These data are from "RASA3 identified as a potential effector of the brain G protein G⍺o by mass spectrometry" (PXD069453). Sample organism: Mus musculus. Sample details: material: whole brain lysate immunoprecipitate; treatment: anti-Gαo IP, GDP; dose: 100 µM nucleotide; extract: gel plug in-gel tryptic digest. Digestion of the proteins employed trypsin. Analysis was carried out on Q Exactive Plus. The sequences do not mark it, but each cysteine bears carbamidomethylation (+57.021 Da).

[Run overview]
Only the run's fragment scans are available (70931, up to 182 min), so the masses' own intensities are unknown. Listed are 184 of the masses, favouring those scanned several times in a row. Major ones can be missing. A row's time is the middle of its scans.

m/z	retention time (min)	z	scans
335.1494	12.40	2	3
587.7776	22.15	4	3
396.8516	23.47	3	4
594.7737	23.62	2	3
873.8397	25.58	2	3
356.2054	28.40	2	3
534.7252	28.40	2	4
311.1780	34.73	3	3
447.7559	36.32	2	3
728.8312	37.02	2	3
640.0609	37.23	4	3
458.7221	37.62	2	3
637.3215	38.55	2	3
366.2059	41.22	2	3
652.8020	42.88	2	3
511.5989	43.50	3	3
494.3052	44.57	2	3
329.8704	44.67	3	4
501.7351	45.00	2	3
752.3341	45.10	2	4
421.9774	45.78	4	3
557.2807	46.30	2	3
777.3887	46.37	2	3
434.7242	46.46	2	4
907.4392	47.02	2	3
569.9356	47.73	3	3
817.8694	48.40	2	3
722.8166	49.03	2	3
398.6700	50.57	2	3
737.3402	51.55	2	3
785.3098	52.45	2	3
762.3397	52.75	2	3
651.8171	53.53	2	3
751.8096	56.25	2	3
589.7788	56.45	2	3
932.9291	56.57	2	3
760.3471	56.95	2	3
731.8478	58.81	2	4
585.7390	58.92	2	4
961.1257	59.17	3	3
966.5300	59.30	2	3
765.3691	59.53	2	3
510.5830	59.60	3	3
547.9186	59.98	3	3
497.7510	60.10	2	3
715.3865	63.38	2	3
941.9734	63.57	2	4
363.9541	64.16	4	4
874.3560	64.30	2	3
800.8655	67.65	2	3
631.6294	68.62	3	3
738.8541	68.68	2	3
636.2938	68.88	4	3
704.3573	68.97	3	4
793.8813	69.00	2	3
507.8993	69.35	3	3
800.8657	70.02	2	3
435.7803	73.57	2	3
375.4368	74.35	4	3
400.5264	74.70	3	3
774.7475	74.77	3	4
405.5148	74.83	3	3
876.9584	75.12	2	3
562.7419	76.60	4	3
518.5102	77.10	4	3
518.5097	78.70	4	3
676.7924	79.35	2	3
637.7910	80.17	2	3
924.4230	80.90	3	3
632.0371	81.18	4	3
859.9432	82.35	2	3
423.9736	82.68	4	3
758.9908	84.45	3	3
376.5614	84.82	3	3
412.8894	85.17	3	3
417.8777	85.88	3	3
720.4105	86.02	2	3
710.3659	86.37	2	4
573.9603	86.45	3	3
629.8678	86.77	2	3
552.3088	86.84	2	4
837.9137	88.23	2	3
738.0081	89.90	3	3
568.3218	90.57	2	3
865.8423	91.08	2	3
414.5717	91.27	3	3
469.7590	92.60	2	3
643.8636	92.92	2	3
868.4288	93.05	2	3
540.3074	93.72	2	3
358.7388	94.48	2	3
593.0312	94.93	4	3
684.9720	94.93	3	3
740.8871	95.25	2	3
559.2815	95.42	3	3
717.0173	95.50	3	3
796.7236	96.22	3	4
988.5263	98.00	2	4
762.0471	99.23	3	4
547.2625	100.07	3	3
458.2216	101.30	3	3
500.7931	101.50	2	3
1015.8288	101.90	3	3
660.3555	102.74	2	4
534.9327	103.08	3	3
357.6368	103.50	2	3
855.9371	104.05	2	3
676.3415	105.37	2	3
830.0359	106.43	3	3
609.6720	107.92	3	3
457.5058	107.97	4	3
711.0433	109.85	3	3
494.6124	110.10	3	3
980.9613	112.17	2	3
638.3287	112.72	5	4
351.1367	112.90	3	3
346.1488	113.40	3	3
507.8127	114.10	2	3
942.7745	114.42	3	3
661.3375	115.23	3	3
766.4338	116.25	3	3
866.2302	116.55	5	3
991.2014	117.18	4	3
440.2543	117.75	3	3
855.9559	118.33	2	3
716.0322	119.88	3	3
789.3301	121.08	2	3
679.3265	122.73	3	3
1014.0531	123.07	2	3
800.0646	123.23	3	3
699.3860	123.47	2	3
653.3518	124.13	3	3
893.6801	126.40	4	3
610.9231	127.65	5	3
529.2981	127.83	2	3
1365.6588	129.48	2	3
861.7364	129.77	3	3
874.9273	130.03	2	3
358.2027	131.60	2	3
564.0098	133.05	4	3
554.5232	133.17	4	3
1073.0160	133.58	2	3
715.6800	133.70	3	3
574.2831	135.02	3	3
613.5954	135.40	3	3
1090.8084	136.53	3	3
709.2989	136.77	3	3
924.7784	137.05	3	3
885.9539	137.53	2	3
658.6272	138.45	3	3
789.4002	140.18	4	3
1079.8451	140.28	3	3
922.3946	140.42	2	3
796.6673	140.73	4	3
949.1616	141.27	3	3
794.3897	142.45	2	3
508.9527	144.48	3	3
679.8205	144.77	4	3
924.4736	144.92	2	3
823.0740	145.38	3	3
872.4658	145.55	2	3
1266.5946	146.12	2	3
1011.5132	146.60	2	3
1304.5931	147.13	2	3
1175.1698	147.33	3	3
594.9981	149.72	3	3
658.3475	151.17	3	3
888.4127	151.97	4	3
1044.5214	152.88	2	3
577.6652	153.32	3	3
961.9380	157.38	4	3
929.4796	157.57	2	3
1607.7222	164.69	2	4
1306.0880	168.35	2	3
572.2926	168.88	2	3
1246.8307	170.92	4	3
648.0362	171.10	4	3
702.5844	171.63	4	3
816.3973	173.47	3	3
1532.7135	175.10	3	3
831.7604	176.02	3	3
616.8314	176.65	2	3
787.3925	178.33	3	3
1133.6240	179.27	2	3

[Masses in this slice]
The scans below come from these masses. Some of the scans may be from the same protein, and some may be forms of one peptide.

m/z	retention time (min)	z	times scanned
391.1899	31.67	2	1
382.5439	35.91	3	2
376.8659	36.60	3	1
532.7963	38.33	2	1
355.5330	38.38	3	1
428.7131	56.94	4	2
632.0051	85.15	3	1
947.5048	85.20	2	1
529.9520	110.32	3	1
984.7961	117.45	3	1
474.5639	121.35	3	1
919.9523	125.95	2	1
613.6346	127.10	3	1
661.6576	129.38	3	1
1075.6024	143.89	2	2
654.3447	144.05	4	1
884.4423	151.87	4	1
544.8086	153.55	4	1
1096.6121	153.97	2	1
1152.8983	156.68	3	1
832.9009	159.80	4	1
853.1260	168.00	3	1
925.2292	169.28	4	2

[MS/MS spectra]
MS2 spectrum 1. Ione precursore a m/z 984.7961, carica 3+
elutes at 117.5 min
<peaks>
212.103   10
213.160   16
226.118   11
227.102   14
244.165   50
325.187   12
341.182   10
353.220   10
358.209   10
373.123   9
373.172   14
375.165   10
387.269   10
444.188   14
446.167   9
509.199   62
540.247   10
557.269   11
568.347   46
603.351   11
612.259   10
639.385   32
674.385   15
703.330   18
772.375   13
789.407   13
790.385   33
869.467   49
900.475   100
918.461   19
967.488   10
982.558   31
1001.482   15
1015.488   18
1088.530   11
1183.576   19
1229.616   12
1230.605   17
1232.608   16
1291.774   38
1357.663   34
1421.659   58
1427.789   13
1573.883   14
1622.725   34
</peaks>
Proposed peptides:
1) NPYSLGASPAGPAFGGSPATSM[Oxidation]EDASEVIR, fairly confident
From: Kinesin-like protein KIF21B (Kif21b, Q9QXL1)
Identified fragments: {"1421.659": "y13", "1357.663": "y13-CH4SO", "1622.725": "y16", "790.385": "b8", "918.461": "y8", "1183.576": "b13", "703.330": "b7", "1015.488": "b11", "674.385": "y6", "444.188": "b4-H2O", "789.407": "y7", "772.375": "b8-H2O", "226.118": "internal PAG", "1088.530": "y10-CH4SO", "603.351": "y5", "557.269": "b5-H2O", "212.103": "b2", "387.269": "y3", "375.165": "b3"}

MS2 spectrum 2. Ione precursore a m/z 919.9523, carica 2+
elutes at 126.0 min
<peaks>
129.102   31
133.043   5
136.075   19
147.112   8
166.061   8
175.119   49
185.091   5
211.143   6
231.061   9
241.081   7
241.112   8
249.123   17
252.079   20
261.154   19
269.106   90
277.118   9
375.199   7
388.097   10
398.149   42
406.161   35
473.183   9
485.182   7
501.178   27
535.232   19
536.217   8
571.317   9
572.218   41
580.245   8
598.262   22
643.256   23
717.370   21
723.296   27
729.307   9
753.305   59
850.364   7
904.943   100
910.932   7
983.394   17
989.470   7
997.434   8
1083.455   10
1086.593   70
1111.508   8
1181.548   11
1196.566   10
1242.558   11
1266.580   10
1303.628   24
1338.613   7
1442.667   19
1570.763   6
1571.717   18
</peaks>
Proposed peptides:
1) MHESLKLFDSICNNK selected as M+3, confident
From: a variant or close relative of Guanine nucleotide-binding protein G(o) subunit alpha (Gnao1, P18872)
Identified fragments: {"269.106": "b2", "398.149": "b3", "129.102": "y1-H2O", "598.262": "b5", "261.154": "y2", "535.232": "y4", "997.434": "y8", "147.112": "y1", "580.245": "b5-H2O", "241.112": "a2", "375.199": "y3", "485.182": "b4", "850.364": "y7", "133.043": "Imm-C(cam)"}

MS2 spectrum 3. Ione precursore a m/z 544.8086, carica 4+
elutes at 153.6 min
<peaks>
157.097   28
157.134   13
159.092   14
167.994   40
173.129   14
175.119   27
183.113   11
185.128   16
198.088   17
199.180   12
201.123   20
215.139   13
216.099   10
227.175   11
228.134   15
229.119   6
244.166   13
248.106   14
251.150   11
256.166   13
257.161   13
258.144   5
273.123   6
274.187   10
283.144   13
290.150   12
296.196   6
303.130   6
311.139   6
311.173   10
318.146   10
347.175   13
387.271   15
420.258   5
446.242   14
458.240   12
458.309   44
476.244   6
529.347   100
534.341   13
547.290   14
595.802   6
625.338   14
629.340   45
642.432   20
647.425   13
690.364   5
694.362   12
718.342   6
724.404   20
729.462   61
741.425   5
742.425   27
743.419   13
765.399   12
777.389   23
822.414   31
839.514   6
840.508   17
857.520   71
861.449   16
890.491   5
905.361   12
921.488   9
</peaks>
Proposed peptides:
1) [Delta:H(2)C(2)]-QYKPVVYSNTIQSLAAIVR, leaning
From: Guanine nucleotide-binding protein G(o) subunit alpha (Gnao1, P18872), if the peptide is right
Identified fragments: {"529.347": "y5", "857.520": "y8", "729.462": "y7", "458.309": "y4", "175.119": "y1", "642.432": "y6", "724.404": "b6-NH3", "201.123": "internal SL", "198.088": "internal NT-H2O", "185.128": "internal LA", "387.271": "y3", "446.242": "b3", "625.338": "b5-NH3", "173.129": "internal SL-CO", "215.139": "internal TI", "157.134": "internal LA-CO", "256.166": "internal LAA", "257.161": "y2-NH3", "290.150": "a2", "183.113": "internal SL-H2O", "274.187": "y2", "318.146": "b2", "216.099": "internal NT", "839.514": "y8-H2O", "296.196": "internal PVV", "303.130": "internal SNT", "420.258": "y8-H2O++", "741.425": "b6"}

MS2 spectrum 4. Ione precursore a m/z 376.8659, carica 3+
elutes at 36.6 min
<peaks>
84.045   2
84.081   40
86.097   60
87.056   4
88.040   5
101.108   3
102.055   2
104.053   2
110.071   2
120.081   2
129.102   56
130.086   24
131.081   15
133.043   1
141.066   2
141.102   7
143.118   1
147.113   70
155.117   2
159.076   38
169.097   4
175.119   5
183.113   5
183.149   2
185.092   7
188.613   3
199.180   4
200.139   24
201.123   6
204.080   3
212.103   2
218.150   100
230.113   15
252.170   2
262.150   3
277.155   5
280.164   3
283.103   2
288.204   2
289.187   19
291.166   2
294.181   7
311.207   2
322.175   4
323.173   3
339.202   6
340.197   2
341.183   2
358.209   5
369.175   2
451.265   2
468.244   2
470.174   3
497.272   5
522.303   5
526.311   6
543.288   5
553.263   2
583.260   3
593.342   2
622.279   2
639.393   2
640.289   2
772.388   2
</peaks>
Proposed peptides:
1) N[Ammonia-loss]LKEDGISAAK, leaning
From: Guanine nucleotide-binding protein G(o) subunit alpha (Gnao1, P18872), if the peptide is right
Identified fragments: {"218.150": "y2", "147.113": "y1", "86.097": "Imm-L/I", "129.102": "y1-H2O", "84.081": "Imm-K-NH3", "159.076": "internal SA", "130.086": "y1-NH3", "200.139": "y2-H2O", "289.187": "y3", "131.081": "internal SA-CO", "230.113": "internal SAA", "339.202": "b3", "201.123": "y2-NH3", "88.040": "Imm-D", "358.209": "y4-H2O", "183.113": "a2", "322.175": "b3-NH3", "101.108": "Imm-K", "188.613": "y4++", "772.388": "y8-H2O", "622.279": "b6-H2O", "84.045": "Imm-E-H2O", "640.289": "b6", "311.207": "a3", "212.103": "internal SAA-H2O", "102.055": "Imm-E", "141.066": "internal SA-H2O", "468.244": "b4"}

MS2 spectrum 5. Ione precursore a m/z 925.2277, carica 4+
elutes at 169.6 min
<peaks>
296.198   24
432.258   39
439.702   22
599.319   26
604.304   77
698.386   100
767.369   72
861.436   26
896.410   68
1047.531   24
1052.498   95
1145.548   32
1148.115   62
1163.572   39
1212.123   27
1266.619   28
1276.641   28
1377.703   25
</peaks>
Proposed peptides:
1) [Gln->pyro-Glu]-QYKPVVYSNTIQSLAAIVRAMDTLGVEYGDKER, fairly confident
From: Guanine nucleotide-binding protein G(o) subunit alpha (Gnao1, P18872)
Identified fragments: {"698.386": "b6", "1052.498": "y9", "604.304": "y5", "767.369": "y6", "896.410": "y7", "1163.572": "b10", "432.258": "y3", "1145.548": "b10-H2O", "1276.641": "b11", "1266.619": "y11", "861.436": "b7", "599.319": "b5", "1047.531": "y19++", "296.198": "internal PVV", "439.702": "y7-H2O++"}

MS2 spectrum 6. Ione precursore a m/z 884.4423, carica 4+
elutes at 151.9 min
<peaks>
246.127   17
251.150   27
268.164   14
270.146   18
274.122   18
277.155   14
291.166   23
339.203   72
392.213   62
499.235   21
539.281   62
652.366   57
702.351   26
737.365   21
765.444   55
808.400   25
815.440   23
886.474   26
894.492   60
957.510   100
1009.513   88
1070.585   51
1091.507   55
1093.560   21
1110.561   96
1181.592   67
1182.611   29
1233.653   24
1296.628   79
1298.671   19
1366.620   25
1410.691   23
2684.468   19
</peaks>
Proposed peptides:
1) TAPLQCISM[Oxidation]AEGHTKPILCLDATDELLFTGSK selected as M+1, leaning
2) TAPLQCISMAEGHTKP[Oxidation]ILCLDATDELLFTGSK selected as M+1, doubtful
From: Kinesin-like protein KIF21B (Kif21b, Q9QXL1)
Identified fragments, taking the likeliest candidate: {"1110.561": "y10", "1009.513": "y9", "1296.628": "y12", "339.203": "internal PLQ", "1181.592": "y11", "392.213": "y4", "539.281": "y5", "894.492": "y8", "652.366": "y6", "765.444": "y7", "291.166": "y3", "499.235": "internal PLQC", "274.122": "internal CI", "270.146": "b3", "246.127": "internal CI-CO"}

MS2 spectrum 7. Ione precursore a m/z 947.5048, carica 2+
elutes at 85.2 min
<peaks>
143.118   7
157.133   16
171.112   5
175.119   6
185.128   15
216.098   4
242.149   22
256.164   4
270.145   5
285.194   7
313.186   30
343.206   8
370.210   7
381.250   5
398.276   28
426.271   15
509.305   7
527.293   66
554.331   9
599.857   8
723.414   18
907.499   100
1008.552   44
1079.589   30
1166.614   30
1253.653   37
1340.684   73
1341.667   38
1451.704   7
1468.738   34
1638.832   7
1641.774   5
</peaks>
Proposed peptides:
1) ALAGLQSSSATPSPVPSPAR, confident
From: Caskin-1 (Caskin1, Q6P9K8)
Identified fragments: {"907.499": "y9", "1340.684": "y14", "527.293": "y5", "1008.552": "y10", "1253.653": "y13", "1468.738": "y15", "1079.589": "y11", "313.186": "b4", "1166.614": "y12", "398.276": "a5", "242.149": "internal LQ", "723.414": "y7", "157.133": "a2", "426.271": "b5", "185.128": "b2", "554.331": "b6", "343.206": "y3", "143.118": "internal GL-CO", "1638.832": "y17", "285.194": "a4", "370.210": "internal AGLQ", "1451.704": "y15-NH3", "175.119": "y1", "171.112": "internal GL", "270.145": "internal ATP", "216.098": "internal QS", "256.164": "b3"}

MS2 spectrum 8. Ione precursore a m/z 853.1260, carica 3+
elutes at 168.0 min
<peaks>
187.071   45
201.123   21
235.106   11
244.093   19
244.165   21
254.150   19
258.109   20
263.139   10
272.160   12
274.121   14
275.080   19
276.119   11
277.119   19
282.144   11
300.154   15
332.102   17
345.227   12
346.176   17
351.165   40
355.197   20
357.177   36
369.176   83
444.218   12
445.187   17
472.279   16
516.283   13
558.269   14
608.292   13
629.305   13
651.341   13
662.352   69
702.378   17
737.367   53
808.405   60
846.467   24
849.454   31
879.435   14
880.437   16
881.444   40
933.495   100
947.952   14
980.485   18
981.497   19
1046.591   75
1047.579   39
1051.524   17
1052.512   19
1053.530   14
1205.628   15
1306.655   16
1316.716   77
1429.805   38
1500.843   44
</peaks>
Proposed peptides:
1) EGISINCGLLALGNVISALGDQSKK, fairly confident
From: Kinesin-like protein KIF21B (Kif21b, Q9QXL1)
Identified fragments: {"933.495": "y9", "369.176": "b4-H2O", "1316.716": "y13", "1046.591": "y10", "662.352": "y6", "187.071": "b2", "1500.843": "y15", "1429.805": "y14", "357.177": "internal ALGD", "846.467": "y8", "201.123": "internal IS", "275.080": "internal NC", "244.093": "internal DQ", "445.187": "internal INCG", "332.102": "internal NCG", "472.279": "y4-H2O", "300.154": "b3", "272.160": "a3", "282.144": "b3-H2O"}

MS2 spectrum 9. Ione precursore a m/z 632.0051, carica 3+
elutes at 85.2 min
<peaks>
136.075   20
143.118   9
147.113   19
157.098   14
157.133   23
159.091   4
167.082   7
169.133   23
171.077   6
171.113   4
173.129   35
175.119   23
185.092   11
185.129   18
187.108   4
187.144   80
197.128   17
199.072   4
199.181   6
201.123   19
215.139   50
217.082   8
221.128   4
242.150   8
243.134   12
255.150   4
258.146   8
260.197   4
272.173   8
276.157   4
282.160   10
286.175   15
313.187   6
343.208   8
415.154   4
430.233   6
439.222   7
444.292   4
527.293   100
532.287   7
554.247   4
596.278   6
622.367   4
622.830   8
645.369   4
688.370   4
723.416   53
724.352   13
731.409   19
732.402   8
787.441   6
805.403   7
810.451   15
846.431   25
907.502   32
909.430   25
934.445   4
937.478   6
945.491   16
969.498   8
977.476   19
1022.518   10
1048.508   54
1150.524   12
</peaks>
Same neutral mass as scan 7, at another charge and at about the same time. Recurring here: that scan's b2, b4, y1, y3, y5, y7 and y9.
Proposed peptides:
1) ALAGLQSSSATPSPVPSPAR, fairly confident
From: Caskin-1 (Caskin1, Q6P9K8)
Identified fragments: {"527.293": "y5", "723.416": "y7", "907.502": "y9", "175.119": "y1", "157.133": "a2", "185.129": "b2", "810.451": "y8", "969.498": "b11-H2O", "242.150": "internal LAG", "343.208": "y3", "313.187": "b4"}

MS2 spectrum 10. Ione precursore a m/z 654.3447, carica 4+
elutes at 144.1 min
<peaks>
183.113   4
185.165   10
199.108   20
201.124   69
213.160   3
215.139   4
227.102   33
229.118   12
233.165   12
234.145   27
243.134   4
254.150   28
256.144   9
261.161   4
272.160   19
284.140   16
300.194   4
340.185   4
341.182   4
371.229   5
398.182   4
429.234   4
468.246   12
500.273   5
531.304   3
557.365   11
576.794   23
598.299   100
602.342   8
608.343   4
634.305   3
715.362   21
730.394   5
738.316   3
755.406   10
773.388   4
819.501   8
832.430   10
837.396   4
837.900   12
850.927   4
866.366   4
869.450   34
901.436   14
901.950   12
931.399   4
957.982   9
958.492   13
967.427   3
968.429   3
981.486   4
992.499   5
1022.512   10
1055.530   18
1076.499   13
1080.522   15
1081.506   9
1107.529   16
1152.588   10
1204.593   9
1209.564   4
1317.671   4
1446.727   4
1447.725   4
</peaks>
Proposed peptides:
1) SLASLVEIKEDGVGFSIRDPYYR, fairly confident
From: Kinesin-like protein KIF21B (Kif21b, Q9QXL1)
Identified fragments: {"598.299": "y4", "201.124": "b2", "254.150": "b3-H2O", "715.362": "y12++", "272.160": "b3", "901.436": "y15++", "958.492": "y16++ iso1", "1022.512": "y17++", "957.982": "y16++", "371.229": "internal EIK", "500.273": "internal EIKE", "341.182": "b4-H2O", "429.234": "internal SLVE", "837.396": "y14++", "183.113": "b2-H2O"}

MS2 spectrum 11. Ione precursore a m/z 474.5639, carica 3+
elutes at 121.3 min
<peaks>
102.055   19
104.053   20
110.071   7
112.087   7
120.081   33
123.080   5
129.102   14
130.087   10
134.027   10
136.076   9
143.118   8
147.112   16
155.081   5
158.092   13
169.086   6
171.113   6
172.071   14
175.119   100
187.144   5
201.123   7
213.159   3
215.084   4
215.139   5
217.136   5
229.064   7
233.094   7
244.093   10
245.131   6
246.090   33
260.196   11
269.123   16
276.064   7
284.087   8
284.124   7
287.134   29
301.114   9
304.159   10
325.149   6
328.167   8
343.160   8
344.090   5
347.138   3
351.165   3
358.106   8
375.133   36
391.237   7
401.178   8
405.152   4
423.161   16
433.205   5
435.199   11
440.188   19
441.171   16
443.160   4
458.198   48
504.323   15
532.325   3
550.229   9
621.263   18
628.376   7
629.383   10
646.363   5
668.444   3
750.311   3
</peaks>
Proposed peptides:
1) MTIVNLEADMER, confident
From: Kinesin-like protein KIF21B (Kif21b, Q9QXL1)
Identified fragments: {"175.119": "y1", "287.134": "y2-NH3", "104.053": "Imm-M", "102.055": "Imm-E", "621.263": "y5", "158.092": "y1-NH3", "435.199": "y3", "304.159": "y2", "550.229": "y4", "328.167": "b3-H2O", "233.094": "b2", "112.087": "Imm-R-NH3", "215.084": "b2-H2O", "750.311": "y6"}

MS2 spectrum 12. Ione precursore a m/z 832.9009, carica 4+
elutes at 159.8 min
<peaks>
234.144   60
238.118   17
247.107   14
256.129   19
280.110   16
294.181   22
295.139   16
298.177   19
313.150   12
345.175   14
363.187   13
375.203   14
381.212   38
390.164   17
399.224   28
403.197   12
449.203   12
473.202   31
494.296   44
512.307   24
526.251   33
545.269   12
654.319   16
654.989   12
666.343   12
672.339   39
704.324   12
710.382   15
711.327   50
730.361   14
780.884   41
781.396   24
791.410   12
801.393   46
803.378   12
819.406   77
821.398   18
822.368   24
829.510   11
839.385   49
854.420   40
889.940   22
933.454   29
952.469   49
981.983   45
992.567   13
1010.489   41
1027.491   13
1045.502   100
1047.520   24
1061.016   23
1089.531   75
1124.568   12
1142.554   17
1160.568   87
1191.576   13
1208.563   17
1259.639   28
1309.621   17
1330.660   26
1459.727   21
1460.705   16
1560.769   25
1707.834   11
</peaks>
Proposed peptides:
1) SPLTICFPEYTGPSAFTEAVAHIQGQYESK, confident
From: a variant or close relative of Guanine nucleotide-binding protein G(o) subunit alpha (Gnao1, P18872)
Identified fragments: {"1045.502": "b9", "1160.568": "y10", "819.406": "b7", "1089.531": "y9", "234.144": "y2", "711.327": "y6", "952.469": "y8", "839.385": "y7", "801.393": "b7-H2O", "981.983": "y18++", "494.296": "b5-H2O", "1010.489": "y19++", "780.884": "y14++", "854.420": "y15++", "672.339": "b6", "381.212": "b4-H2O", "526.251": "y4", "933.454": "y17++", "1259.639": "y11", "399.224": "b4", "1560.769": "y14", "512.307": "b5", "822.368": "y7-NH3", "1061.016": "y20++", "889.940": "y16++", "1459.727": "y13", "298.177": "b3", "256.129": "internal TGP", "390.164": "internal PEY", "1309.621": "b11", "238.118": "internal TGP-H2O", "1208.563": "b10", "1142.554": "y21++", "730.361": "y13++", "345.175": "y3-H2O", "1027.491": "b9-H2O", "363.187": "y3", "449.203": "internal AFTE", "654.989": "y18+++", "403.197": "internal PSAF", "545.269": "y9++", "313.150": "internal GPSA", "791.410": "a7", "1707.834": "y15"}

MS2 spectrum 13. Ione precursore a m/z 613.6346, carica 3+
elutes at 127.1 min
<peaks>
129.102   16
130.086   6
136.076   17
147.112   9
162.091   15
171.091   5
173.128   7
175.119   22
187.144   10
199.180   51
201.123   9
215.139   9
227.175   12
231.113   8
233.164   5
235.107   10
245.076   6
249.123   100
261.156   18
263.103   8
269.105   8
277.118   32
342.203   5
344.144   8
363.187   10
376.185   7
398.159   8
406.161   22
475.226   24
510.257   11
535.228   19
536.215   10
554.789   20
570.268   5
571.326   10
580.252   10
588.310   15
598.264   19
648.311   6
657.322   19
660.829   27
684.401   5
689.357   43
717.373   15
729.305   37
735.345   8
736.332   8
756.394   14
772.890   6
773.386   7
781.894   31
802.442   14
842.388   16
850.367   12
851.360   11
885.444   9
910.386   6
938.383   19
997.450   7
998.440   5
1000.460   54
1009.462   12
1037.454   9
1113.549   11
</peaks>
Proposed peptides:
1) MHESLKLFDSICNNK selected as M+3, fairly confident
From: a variant or close relative of Guanine nucleotide-binding protein G(o) subunit alpha (Gnao1, P18872)
Identified fragments: {"598.264": "b5", "535.228": "y4", "261.156": "y2", "129.102": "y1-H2O", "850.367": "y7", "580.252": "b5-H2O", "147.112": "y1", "735.345": "y6", "269.105": "b2", "997.450": "y8", "130.086": "y1-NH3", "648.311": "y5", "570.268": "a5"}

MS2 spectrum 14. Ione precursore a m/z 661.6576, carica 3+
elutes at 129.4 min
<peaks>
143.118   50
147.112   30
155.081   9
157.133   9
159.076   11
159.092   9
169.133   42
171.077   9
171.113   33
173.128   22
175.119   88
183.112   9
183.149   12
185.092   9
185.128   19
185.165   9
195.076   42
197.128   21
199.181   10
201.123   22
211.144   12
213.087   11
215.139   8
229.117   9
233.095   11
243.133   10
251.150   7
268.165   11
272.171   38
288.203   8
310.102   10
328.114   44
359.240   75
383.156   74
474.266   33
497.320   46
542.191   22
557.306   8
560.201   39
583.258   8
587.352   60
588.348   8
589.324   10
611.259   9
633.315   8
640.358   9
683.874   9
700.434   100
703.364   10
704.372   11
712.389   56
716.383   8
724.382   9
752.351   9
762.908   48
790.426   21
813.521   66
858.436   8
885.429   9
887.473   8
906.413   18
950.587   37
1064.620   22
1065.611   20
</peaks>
Proposed peptides:
1) [Gln->pyro-Glu]-QTDMTGSSQNHLLLDALR, confident
From: Kinesin-like protein KIF21B (Kif21b, Q9QXL1)
Identified fragments: {"700.434": "y6", "175.119": "y1", "359.240": "y3", "813.521": "y7", "587.352": "y5", "712.389": "y13++", "762.908": "y14++", "328.114": "b3", "195.076": "b2-H2O", "560.201": "b5", "950.587": "y8", "474.266": "y4", "201.123": "internal LD-CO", "1064.620": "y9", "542.191": "b5-H2O", "185.128": "internal AL", "213.087": "b2", "233.095": "internal MT", "159.076": "internal TG", "310.102": "b3-H2O", "640.358": "y11++", "185.092": "a2", "157.133": "internal AL-CO", "683.874": "y12++", "229.117": "internal LD", "288.203": "y2", "251.150": "internal HL"}

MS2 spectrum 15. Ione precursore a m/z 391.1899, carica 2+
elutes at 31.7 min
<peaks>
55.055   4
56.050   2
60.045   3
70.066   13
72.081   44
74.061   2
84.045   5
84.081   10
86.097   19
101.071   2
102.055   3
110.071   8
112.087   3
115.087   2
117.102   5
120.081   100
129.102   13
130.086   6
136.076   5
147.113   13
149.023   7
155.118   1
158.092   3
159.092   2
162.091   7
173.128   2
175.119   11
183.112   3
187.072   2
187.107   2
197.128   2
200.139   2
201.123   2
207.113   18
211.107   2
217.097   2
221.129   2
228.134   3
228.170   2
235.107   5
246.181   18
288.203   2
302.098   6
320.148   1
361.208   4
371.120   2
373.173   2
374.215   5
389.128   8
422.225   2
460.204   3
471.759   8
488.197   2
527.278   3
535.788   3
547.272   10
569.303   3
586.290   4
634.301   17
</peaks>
Proposed peptides:
1) FSGEDVK, confident
From: Guanine nucleotide-binding protein G(o) subunit alpha (Gnao1, P18872)
Identified fragments: {"120.081": "Imm-F", "72.081": "Imm-V", "207.113": "a2", "246.181": "y2", "634.301": "y6", "147.113": "y1", "129.102": "y1-H2O", "547.272": "y5", "84.081": "Imm-K-NH3", "389.128": "internal SGED", "302.098": "internal GED", "130.086": "y1-NH3", "84.045": "Imm-E-H2O", "235.107": "b2", "361.208": "y3", "60.045": "Imm-S", "102.055": "Imm-E", "228.170": "y2-H2O", "187.072": "internal GE", "217.097": "b2-H2O"}

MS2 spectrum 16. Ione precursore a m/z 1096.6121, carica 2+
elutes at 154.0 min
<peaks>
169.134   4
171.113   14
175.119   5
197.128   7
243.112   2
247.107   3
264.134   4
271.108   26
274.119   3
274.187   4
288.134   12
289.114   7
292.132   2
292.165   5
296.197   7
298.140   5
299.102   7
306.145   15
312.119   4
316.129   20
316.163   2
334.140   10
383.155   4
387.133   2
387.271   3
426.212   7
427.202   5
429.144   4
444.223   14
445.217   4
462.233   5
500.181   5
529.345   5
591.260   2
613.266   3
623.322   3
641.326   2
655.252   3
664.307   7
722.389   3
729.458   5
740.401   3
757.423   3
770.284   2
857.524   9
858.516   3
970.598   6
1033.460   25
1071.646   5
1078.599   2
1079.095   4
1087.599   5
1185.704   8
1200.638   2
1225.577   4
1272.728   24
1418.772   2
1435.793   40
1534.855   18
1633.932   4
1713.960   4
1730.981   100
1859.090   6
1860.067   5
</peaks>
Proposed peptides:
1) [Acetyl]-QYKPVVYSNTIQSLAAIVR, leaning
2) QYK[Acetyl]PVVYSNTIQSLAAIVR, doubtful
From: Guanine nucleotide-binding protein G(o) subunit alpha (Gnao1, P18872), if the peptide is right
Identified fragments, taking the likeliest candidate: {"1730.981": "y16", "1435.793": "y13", "1272.728": "y12", "316.129": "b2-H2O", "1534.855": "y14", "306.145": "a2", "444.223": "b3-H2O", "334.140": "b2", "857.524": "y8", "1185.704": "y11", "197.128": "internal PV", "296.197": "internal PVV", "970.598": "y9", "1859.090": "y17", "292.165": "internal YK", "462.233": "b3", "1087.599": "p-H2O++", "529.345": "y5", "729.458": "y7", "1071.646": "y10", "175.119": "y1", "169.134": "internal PV-CO", "1713.960": "y16-NH3", "274.187": "y2", "1633.932": "y15", "757.423": "b6", "387.271": "y3", "740.401": "b6-NH3", "641.326": "b5-NH3", "1418.772": "y13-NH3"}

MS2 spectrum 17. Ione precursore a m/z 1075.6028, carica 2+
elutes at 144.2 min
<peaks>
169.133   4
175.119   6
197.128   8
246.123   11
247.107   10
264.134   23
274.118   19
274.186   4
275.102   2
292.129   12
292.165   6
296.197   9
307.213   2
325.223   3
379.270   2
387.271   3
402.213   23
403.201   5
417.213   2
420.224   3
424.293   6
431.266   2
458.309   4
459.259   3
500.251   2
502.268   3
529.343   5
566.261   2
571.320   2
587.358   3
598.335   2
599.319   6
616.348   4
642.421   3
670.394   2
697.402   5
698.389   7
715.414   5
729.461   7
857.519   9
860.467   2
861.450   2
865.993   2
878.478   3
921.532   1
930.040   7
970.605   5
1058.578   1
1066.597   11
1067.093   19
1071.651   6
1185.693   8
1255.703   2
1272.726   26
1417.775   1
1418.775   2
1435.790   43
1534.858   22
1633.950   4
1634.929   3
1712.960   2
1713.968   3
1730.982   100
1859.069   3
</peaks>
Proposed peptides:
1) QYKPVVYSNTIQSLAAIVR, confident
From: Guanine nucleotide-binding protein G(o) subunit alpha (Gnao1, P18872)
Identified fragments: {"1730.982": "y16", "1435.790": "y13", "1272.726": "y12", "264.134": "a2", "402.213": "b3-H2O", "1534.858": "y14", "1067.093": "p-NH3++", "274.118": "b2-H2O", "292.129": "b2", "1066.597": "p-H2O++", "296.197": "internal PVV", "857.519": "y8", "197.128": "internal PV", "1185.693": "y11", "698.389": "b6-NH3", "930.040": "y17++", "729.461": "y7", "599.319": "b5-NH3", "175.119": "y1", "424.293": "internal KPVV", "1071.651": "y10", "292.165": "internal YK", "715.414": "b6", "970.605": "y9", "403.201": "b3-NH3", "529.343": "y5", "697.402": "b6-H2O", "616.348": "b5", "169.133": "internal PV-CO", "458.309": "y4", "274.186": "y2", "387.271": "y3", "420.224": "b3", "459.259": "internal PVVY", "1859.069": "y17", "325.223": "internal KPV", "1713.968": "y16-H2O iso1", "878.478": "b7", "598.335": "b5-H2O", "1712.960": "y16-H2O", "861.450": "b7-NH3", "865.993": "y16++", "1418.775": "y13-NH3", "500.251": "b4-NH3", "275.102": "b2-NH3", "1255.703": "y12-NH3", "860.467": "b7-H2O", "921.532": "y17-NH3++", "1417.775": "y13-H2O"}

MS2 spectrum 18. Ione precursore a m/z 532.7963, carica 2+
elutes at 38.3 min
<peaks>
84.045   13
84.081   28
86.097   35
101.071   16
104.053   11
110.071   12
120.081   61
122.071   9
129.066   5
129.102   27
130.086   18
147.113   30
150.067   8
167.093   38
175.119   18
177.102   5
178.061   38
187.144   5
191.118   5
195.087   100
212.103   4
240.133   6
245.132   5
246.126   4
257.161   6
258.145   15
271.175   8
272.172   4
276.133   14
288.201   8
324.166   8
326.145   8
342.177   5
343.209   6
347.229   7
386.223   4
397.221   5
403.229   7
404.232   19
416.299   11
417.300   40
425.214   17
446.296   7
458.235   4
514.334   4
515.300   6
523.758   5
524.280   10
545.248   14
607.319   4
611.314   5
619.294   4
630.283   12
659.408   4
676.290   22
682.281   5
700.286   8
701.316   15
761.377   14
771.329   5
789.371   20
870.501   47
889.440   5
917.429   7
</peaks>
Proposed peptides:
1) GHPNNVVSIK, confident
From: Kinesin-like protein KIF21B (Kif21b, Q9QXL1)
Identified fragments: {"195.087": "b2", "870.501": "y8", "167.093": "a2", "86.097": "Imm-L/I", "147.113": "y1", "84.081": "Imm-K-NH3", "129.102": "y1-H2O", "130.086": "y1-NH3", "425.214": "internal PNNV", "110.071": "Imm-H", "524.280": "p-NH3++", "326.145": "internal PNN", "347.229": "y3", "446.296": "y4", "611.314": "internal PNNVVS", "619.294": "b6", "659.408": "y6"}

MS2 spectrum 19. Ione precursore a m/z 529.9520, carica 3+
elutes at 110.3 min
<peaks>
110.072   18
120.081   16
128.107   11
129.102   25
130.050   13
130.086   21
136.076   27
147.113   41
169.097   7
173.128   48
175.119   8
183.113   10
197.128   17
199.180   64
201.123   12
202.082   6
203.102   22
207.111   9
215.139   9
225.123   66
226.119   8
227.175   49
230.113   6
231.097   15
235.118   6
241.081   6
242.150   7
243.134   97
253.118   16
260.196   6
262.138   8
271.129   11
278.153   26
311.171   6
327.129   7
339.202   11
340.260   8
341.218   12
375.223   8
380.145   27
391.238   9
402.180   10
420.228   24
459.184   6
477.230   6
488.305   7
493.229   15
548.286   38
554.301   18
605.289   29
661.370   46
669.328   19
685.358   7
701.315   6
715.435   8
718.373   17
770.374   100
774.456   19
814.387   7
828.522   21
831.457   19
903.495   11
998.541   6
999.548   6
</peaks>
Proposed peptides:
1) LINSQEELIQCLK, confident
From: Kinesin-like protein KIF21B (Kif21b, Q9QXL1)
Identified fragments: {"199.180": "a2", "227.175": "b2", "661.370": "y5", "147.113": "y1", "548.286": "y4", "129.102": "y1-H2O", "420.228": "y3", "130.086": "y1-NH3", "774.456": "y6", "341.218": "b3", "903.495": "y7", "402.180": "internal IQC", "814.387": "b7", "459.184": "internal NSQE", "260.196": "y2"}

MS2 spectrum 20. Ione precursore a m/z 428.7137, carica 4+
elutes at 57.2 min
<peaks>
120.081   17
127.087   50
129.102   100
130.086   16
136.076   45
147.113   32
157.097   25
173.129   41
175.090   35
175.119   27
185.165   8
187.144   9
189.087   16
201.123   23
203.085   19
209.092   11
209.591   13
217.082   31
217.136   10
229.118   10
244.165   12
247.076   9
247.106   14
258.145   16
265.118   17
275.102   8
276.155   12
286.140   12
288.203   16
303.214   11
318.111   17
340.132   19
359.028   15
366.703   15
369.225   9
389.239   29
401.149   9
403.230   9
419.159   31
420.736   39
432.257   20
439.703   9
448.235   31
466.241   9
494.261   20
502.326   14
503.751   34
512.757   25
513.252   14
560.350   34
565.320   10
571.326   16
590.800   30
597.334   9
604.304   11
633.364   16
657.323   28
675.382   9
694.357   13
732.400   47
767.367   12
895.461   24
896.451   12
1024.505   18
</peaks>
Proposed peptides:
1) AMDTLGVEYGDKERK, confident
From: Guanine nucleotide-binding protein G(o) subunit alpha (Gnao1, P18872)
Identified fragments: {"129.102": "y1-H2O", "732.400": "y6", "136.076": "Imm-Y", "175.090": "a2", "503.751": "y8-H2O++", "560.350": "y4", "147.113": "y1", "419.159": "b4", "448.235": "y7++", "590.800": "y10++", "512.757": "y8++", "895.461": "y7", "432.257": "y3", "203.085": "b2", "1024.505": "y8", "318.111": "b3", "130.086": "y1-NH3", "366.703": "y6++", "286.140": "internal GVE", "303.214": "y2", "401.149": "b4-H2O", "675.382": "y5"}

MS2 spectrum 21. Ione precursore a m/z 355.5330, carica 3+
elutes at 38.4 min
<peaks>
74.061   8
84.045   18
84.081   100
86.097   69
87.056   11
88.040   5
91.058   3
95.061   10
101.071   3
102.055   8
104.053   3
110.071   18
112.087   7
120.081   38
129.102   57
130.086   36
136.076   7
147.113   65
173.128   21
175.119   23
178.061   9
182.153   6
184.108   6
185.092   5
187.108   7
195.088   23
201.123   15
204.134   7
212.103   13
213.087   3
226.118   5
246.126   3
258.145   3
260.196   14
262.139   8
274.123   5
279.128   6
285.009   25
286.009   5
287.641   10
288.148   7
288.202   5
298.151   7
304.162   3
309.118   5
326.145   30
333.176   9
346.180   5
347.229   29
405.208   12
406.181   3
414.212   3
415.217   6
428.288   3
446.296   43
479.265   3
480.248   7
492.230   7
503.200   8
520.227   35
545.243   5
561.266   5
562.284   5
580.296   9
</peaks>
Same neutral mass as scan 18, at another charge and at about the same time. The peaks in common include scan 18's b2, y1, y3 and y4.
Proposed peptides:
1) GHPNNVVSIK, confident
From: Kinesin-like protein KIF21B (Kif21b, Q9QXL1)
Identified fragments: {"84.081": "Imm-K-NH3", "86.097": "Imm-L/I", "147.113": "y1", "129.102": "y1-H2O", "446.296": "y4", "130.086": "y1-NH3", "520.227": "b5", "326.145": "internal PNN", "347.229": "y3", "195.088": "b2", "110.071": "Imm-H", "260.196": "y2", "87.056": "Imm-N", "74.061": "y1++", "503.200": "b5-NH3", "492.230": "a5", "428.288": "y4-H2O", "406.181": "b4"}

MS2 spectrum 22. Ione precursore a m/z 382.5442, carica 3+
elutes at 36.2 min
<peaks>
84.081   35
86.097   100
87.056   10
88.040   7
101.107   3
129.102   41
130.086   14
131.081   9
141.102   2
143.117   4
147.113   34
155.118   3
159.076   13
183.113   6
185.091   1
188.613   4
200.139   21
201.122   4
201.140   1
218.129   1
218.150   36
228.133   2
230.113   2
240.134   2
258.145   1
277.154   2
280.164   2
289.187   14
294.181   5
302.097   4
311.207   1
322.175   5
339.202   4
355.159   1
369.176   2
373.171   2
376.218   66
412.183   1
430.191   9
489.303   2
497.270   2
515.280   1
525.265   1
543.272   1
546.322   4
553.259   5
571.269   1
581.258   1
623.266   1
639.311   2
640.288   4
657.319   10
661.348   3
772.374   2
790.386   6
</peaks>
Proposed peptides:
1) NLKEDGISAAK, confident
From: Guanine nucleotide-binding protein G(o) subunit alpha (Gnao1, P18872)
Identified fragments: {"86.097": "Imm-L/I", "376.218": "y4", "129.102": "y1-H2O", "218.150": "y2", "84.081": "Imm-K-NH3", "147.113": "y1", "200.139": "a2", "289.187": "y3", "130.086": "y1-NH3", "159.076": "internal SA", "657.319": "b6", "87.056": "a1", "131.081": "internal SA-CO", "430.191": "internal KEDG", "88.040": "Imm-D", "790.386": "y8", "322.175": "y7-H2O++", "339.202": "b3-NH3", "302.097": "internal EDG", "201.122": "y2-NH3", "188.613": "y4++", "546.322": "y6", "640.288": "b6-NH3", "661.348": "y7", "101.107": "Imm-K", "772.374": "y8-H2O", "489.303": "y5", "228.133": "b2", "373.171": "internal KED", "240.134": "internal KE-H2O", "230.113": "internal SAA", "639.311": "b6-H2O", "258.145": "internal KE", "355.159": "internal KED-H2O"}

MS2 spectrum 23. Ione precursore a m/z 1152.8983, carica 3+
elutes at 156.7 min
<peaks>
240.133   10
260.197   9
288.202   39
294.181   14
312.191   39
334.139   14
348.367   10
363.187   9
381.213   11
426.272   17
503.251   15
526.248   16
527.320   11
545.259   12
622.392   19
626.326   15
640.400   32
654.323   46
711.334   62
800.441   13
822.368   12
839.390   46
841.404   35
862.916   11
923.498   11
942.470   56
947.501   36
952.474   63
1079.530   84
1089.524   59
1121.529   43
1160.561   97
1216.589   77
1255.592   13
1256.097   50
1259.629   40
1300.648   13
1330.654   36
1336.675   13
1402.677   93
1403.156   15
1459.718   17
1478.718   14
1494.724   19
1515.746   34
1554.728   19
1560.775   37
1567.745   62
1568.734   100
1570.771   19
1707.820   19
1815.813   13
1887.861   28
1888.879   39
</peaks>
Against scan 12, the neutral mass is about 128.10 Da heavier. Shared peaks include scan 12's y7, y8, y9, y10, y11, y13, y14 and y15. Shifted by that mass: that scan's b3 to 426.272 (b4 here), b4 to 527.320 (b5 here), b5 to 640.400 (b6 here), b6 to 800.441 (b7 here), b7 to 947.501 (b8 here).
Proposed peptides:
1) KSPLTICFPEYTGPSAFTEAVAHIQGQYESK, confident
From: a variant or close relative of Guanine nucleotide-binding protein G(o) subunit alpha (Gnao1, P18872)
Identified fragments: {"1160.561": "y10", "952.474": "y8", "711.334": "y6", "1089.524": "y9", "839.390": "y7", "1259.629": "y11", "312.191": "b6-NH3++", "1560.775": "y14", "947.501": "b8", "1330.654": "y12", "640.400": "b6", "1494.724": "b13", "1707.820": "y15", "622.392": "b6-H2O", "1459.718": "y13", "426.272": "b4", "526.248": "y4", "1300.648": "b24-H2O++", "800.441": "b7", "1336.675": "b11", "1255.592": "y23++", "822.368": "y7-NH3", "527.320": "b5", "363.187": "y3"}

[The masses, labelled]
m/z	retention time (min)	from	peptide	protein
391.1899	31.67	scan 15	FSGEDVK	Gnao1
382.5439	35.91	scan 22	NLKEDGISAAK	Gnao1
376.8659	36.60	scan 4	N[Ammonia-loss]LKEDGISAAK (uncertain)	Gnao1, if the peptide is right
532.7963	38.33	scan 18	GHPNNVVSIK	Kif21b
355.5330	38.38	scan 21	GHPNNVVSIK	Kif21b
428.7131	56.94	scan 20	AMDTLGVEYGDKERK	Gnao1
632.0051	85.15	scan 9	ALAGLQSSSATPSPVPSPAR	Caskin1
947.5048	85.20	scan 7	ALAGLQSSSATPSPVPSPAR	Caskin1
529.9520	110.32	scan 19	LINSQEELIQCLK	Kif21b
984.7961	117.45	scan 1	NPYSLGASPAGPAFGGSPATSM[Oxidation]EDASEVIR	Kif21b
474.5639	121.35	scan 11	MTIVNLEADMER	Kif21b
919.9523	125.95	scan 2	MHESLKLFDSICNNK selected as M+3	a variant or close relative of Gnao1
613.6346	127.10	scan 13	MHESLKLFDSICNNK selected as M+3	a variant or close relative of Gnao1
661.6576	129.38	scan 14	[Gln->pyro-Glu]-QTDMTGSSQNHLLLDALR	Kif21b
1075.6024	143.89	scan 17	QYKPVVYSNTIQSLAAIVR	Gnao1
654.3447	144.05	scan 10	SLASLVEIKEDGVGFSIRDPYYR	Kif21b
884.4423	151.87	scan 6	TAPLQCISM[Oxidation]AEGHTKPILCLDATDELLFTGSK selected as M+1 (site uncertain)	Kif21b
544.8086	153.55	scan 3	[Delta:H(2)C(2)]-QYKPVVYSNTIQSLAAIVR (uncertain)	Gnao1, if the peptide is right
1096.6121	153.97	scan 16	[Acetyl]-QYKPVVYSNTIQSLAAIVR (uncertain)	Gnao1, if the peptide is right
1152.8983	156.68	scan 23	KSPLTICFPEYTGPSAFTEAVAHIQGQYESK	a variant or close relative of Gnao1
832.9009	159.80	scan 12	SPLTICFPEYTGPSAFTEAVAHIQGQYESK	a variant or close relative of Gnao1
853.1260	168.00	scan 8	EGISINCGLLALGNVISALGDQSKK	Kif21b
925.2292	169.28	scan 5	[Gln->pyro-Glu]-QYKPVVYSNTIQSLAAIVRAMDTLGVEYGDKER	Gnao1

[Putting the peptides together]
- Scans 1, 6, 8, 10, 11, 14, 18, 19 and 21: 8 peptides of Kinesin-like protein KIF21B (Kif21b, Q9QXL1). These scans cover residues 193-205, 293-317, 514-543, 932-943, 1065-1082, 1168-1190, 1297-1328 and 1348-1357 of its 1668 residues.
- Scans 2, 5, 12, 13, 15, 17, 20, 22 and 23: 8 peptides of Guanine nucleotide-binding protein G(o) subunit alpha (Gnao1, P18872) or of its close relatives. Scans 3, 4 and 16 may belong here too.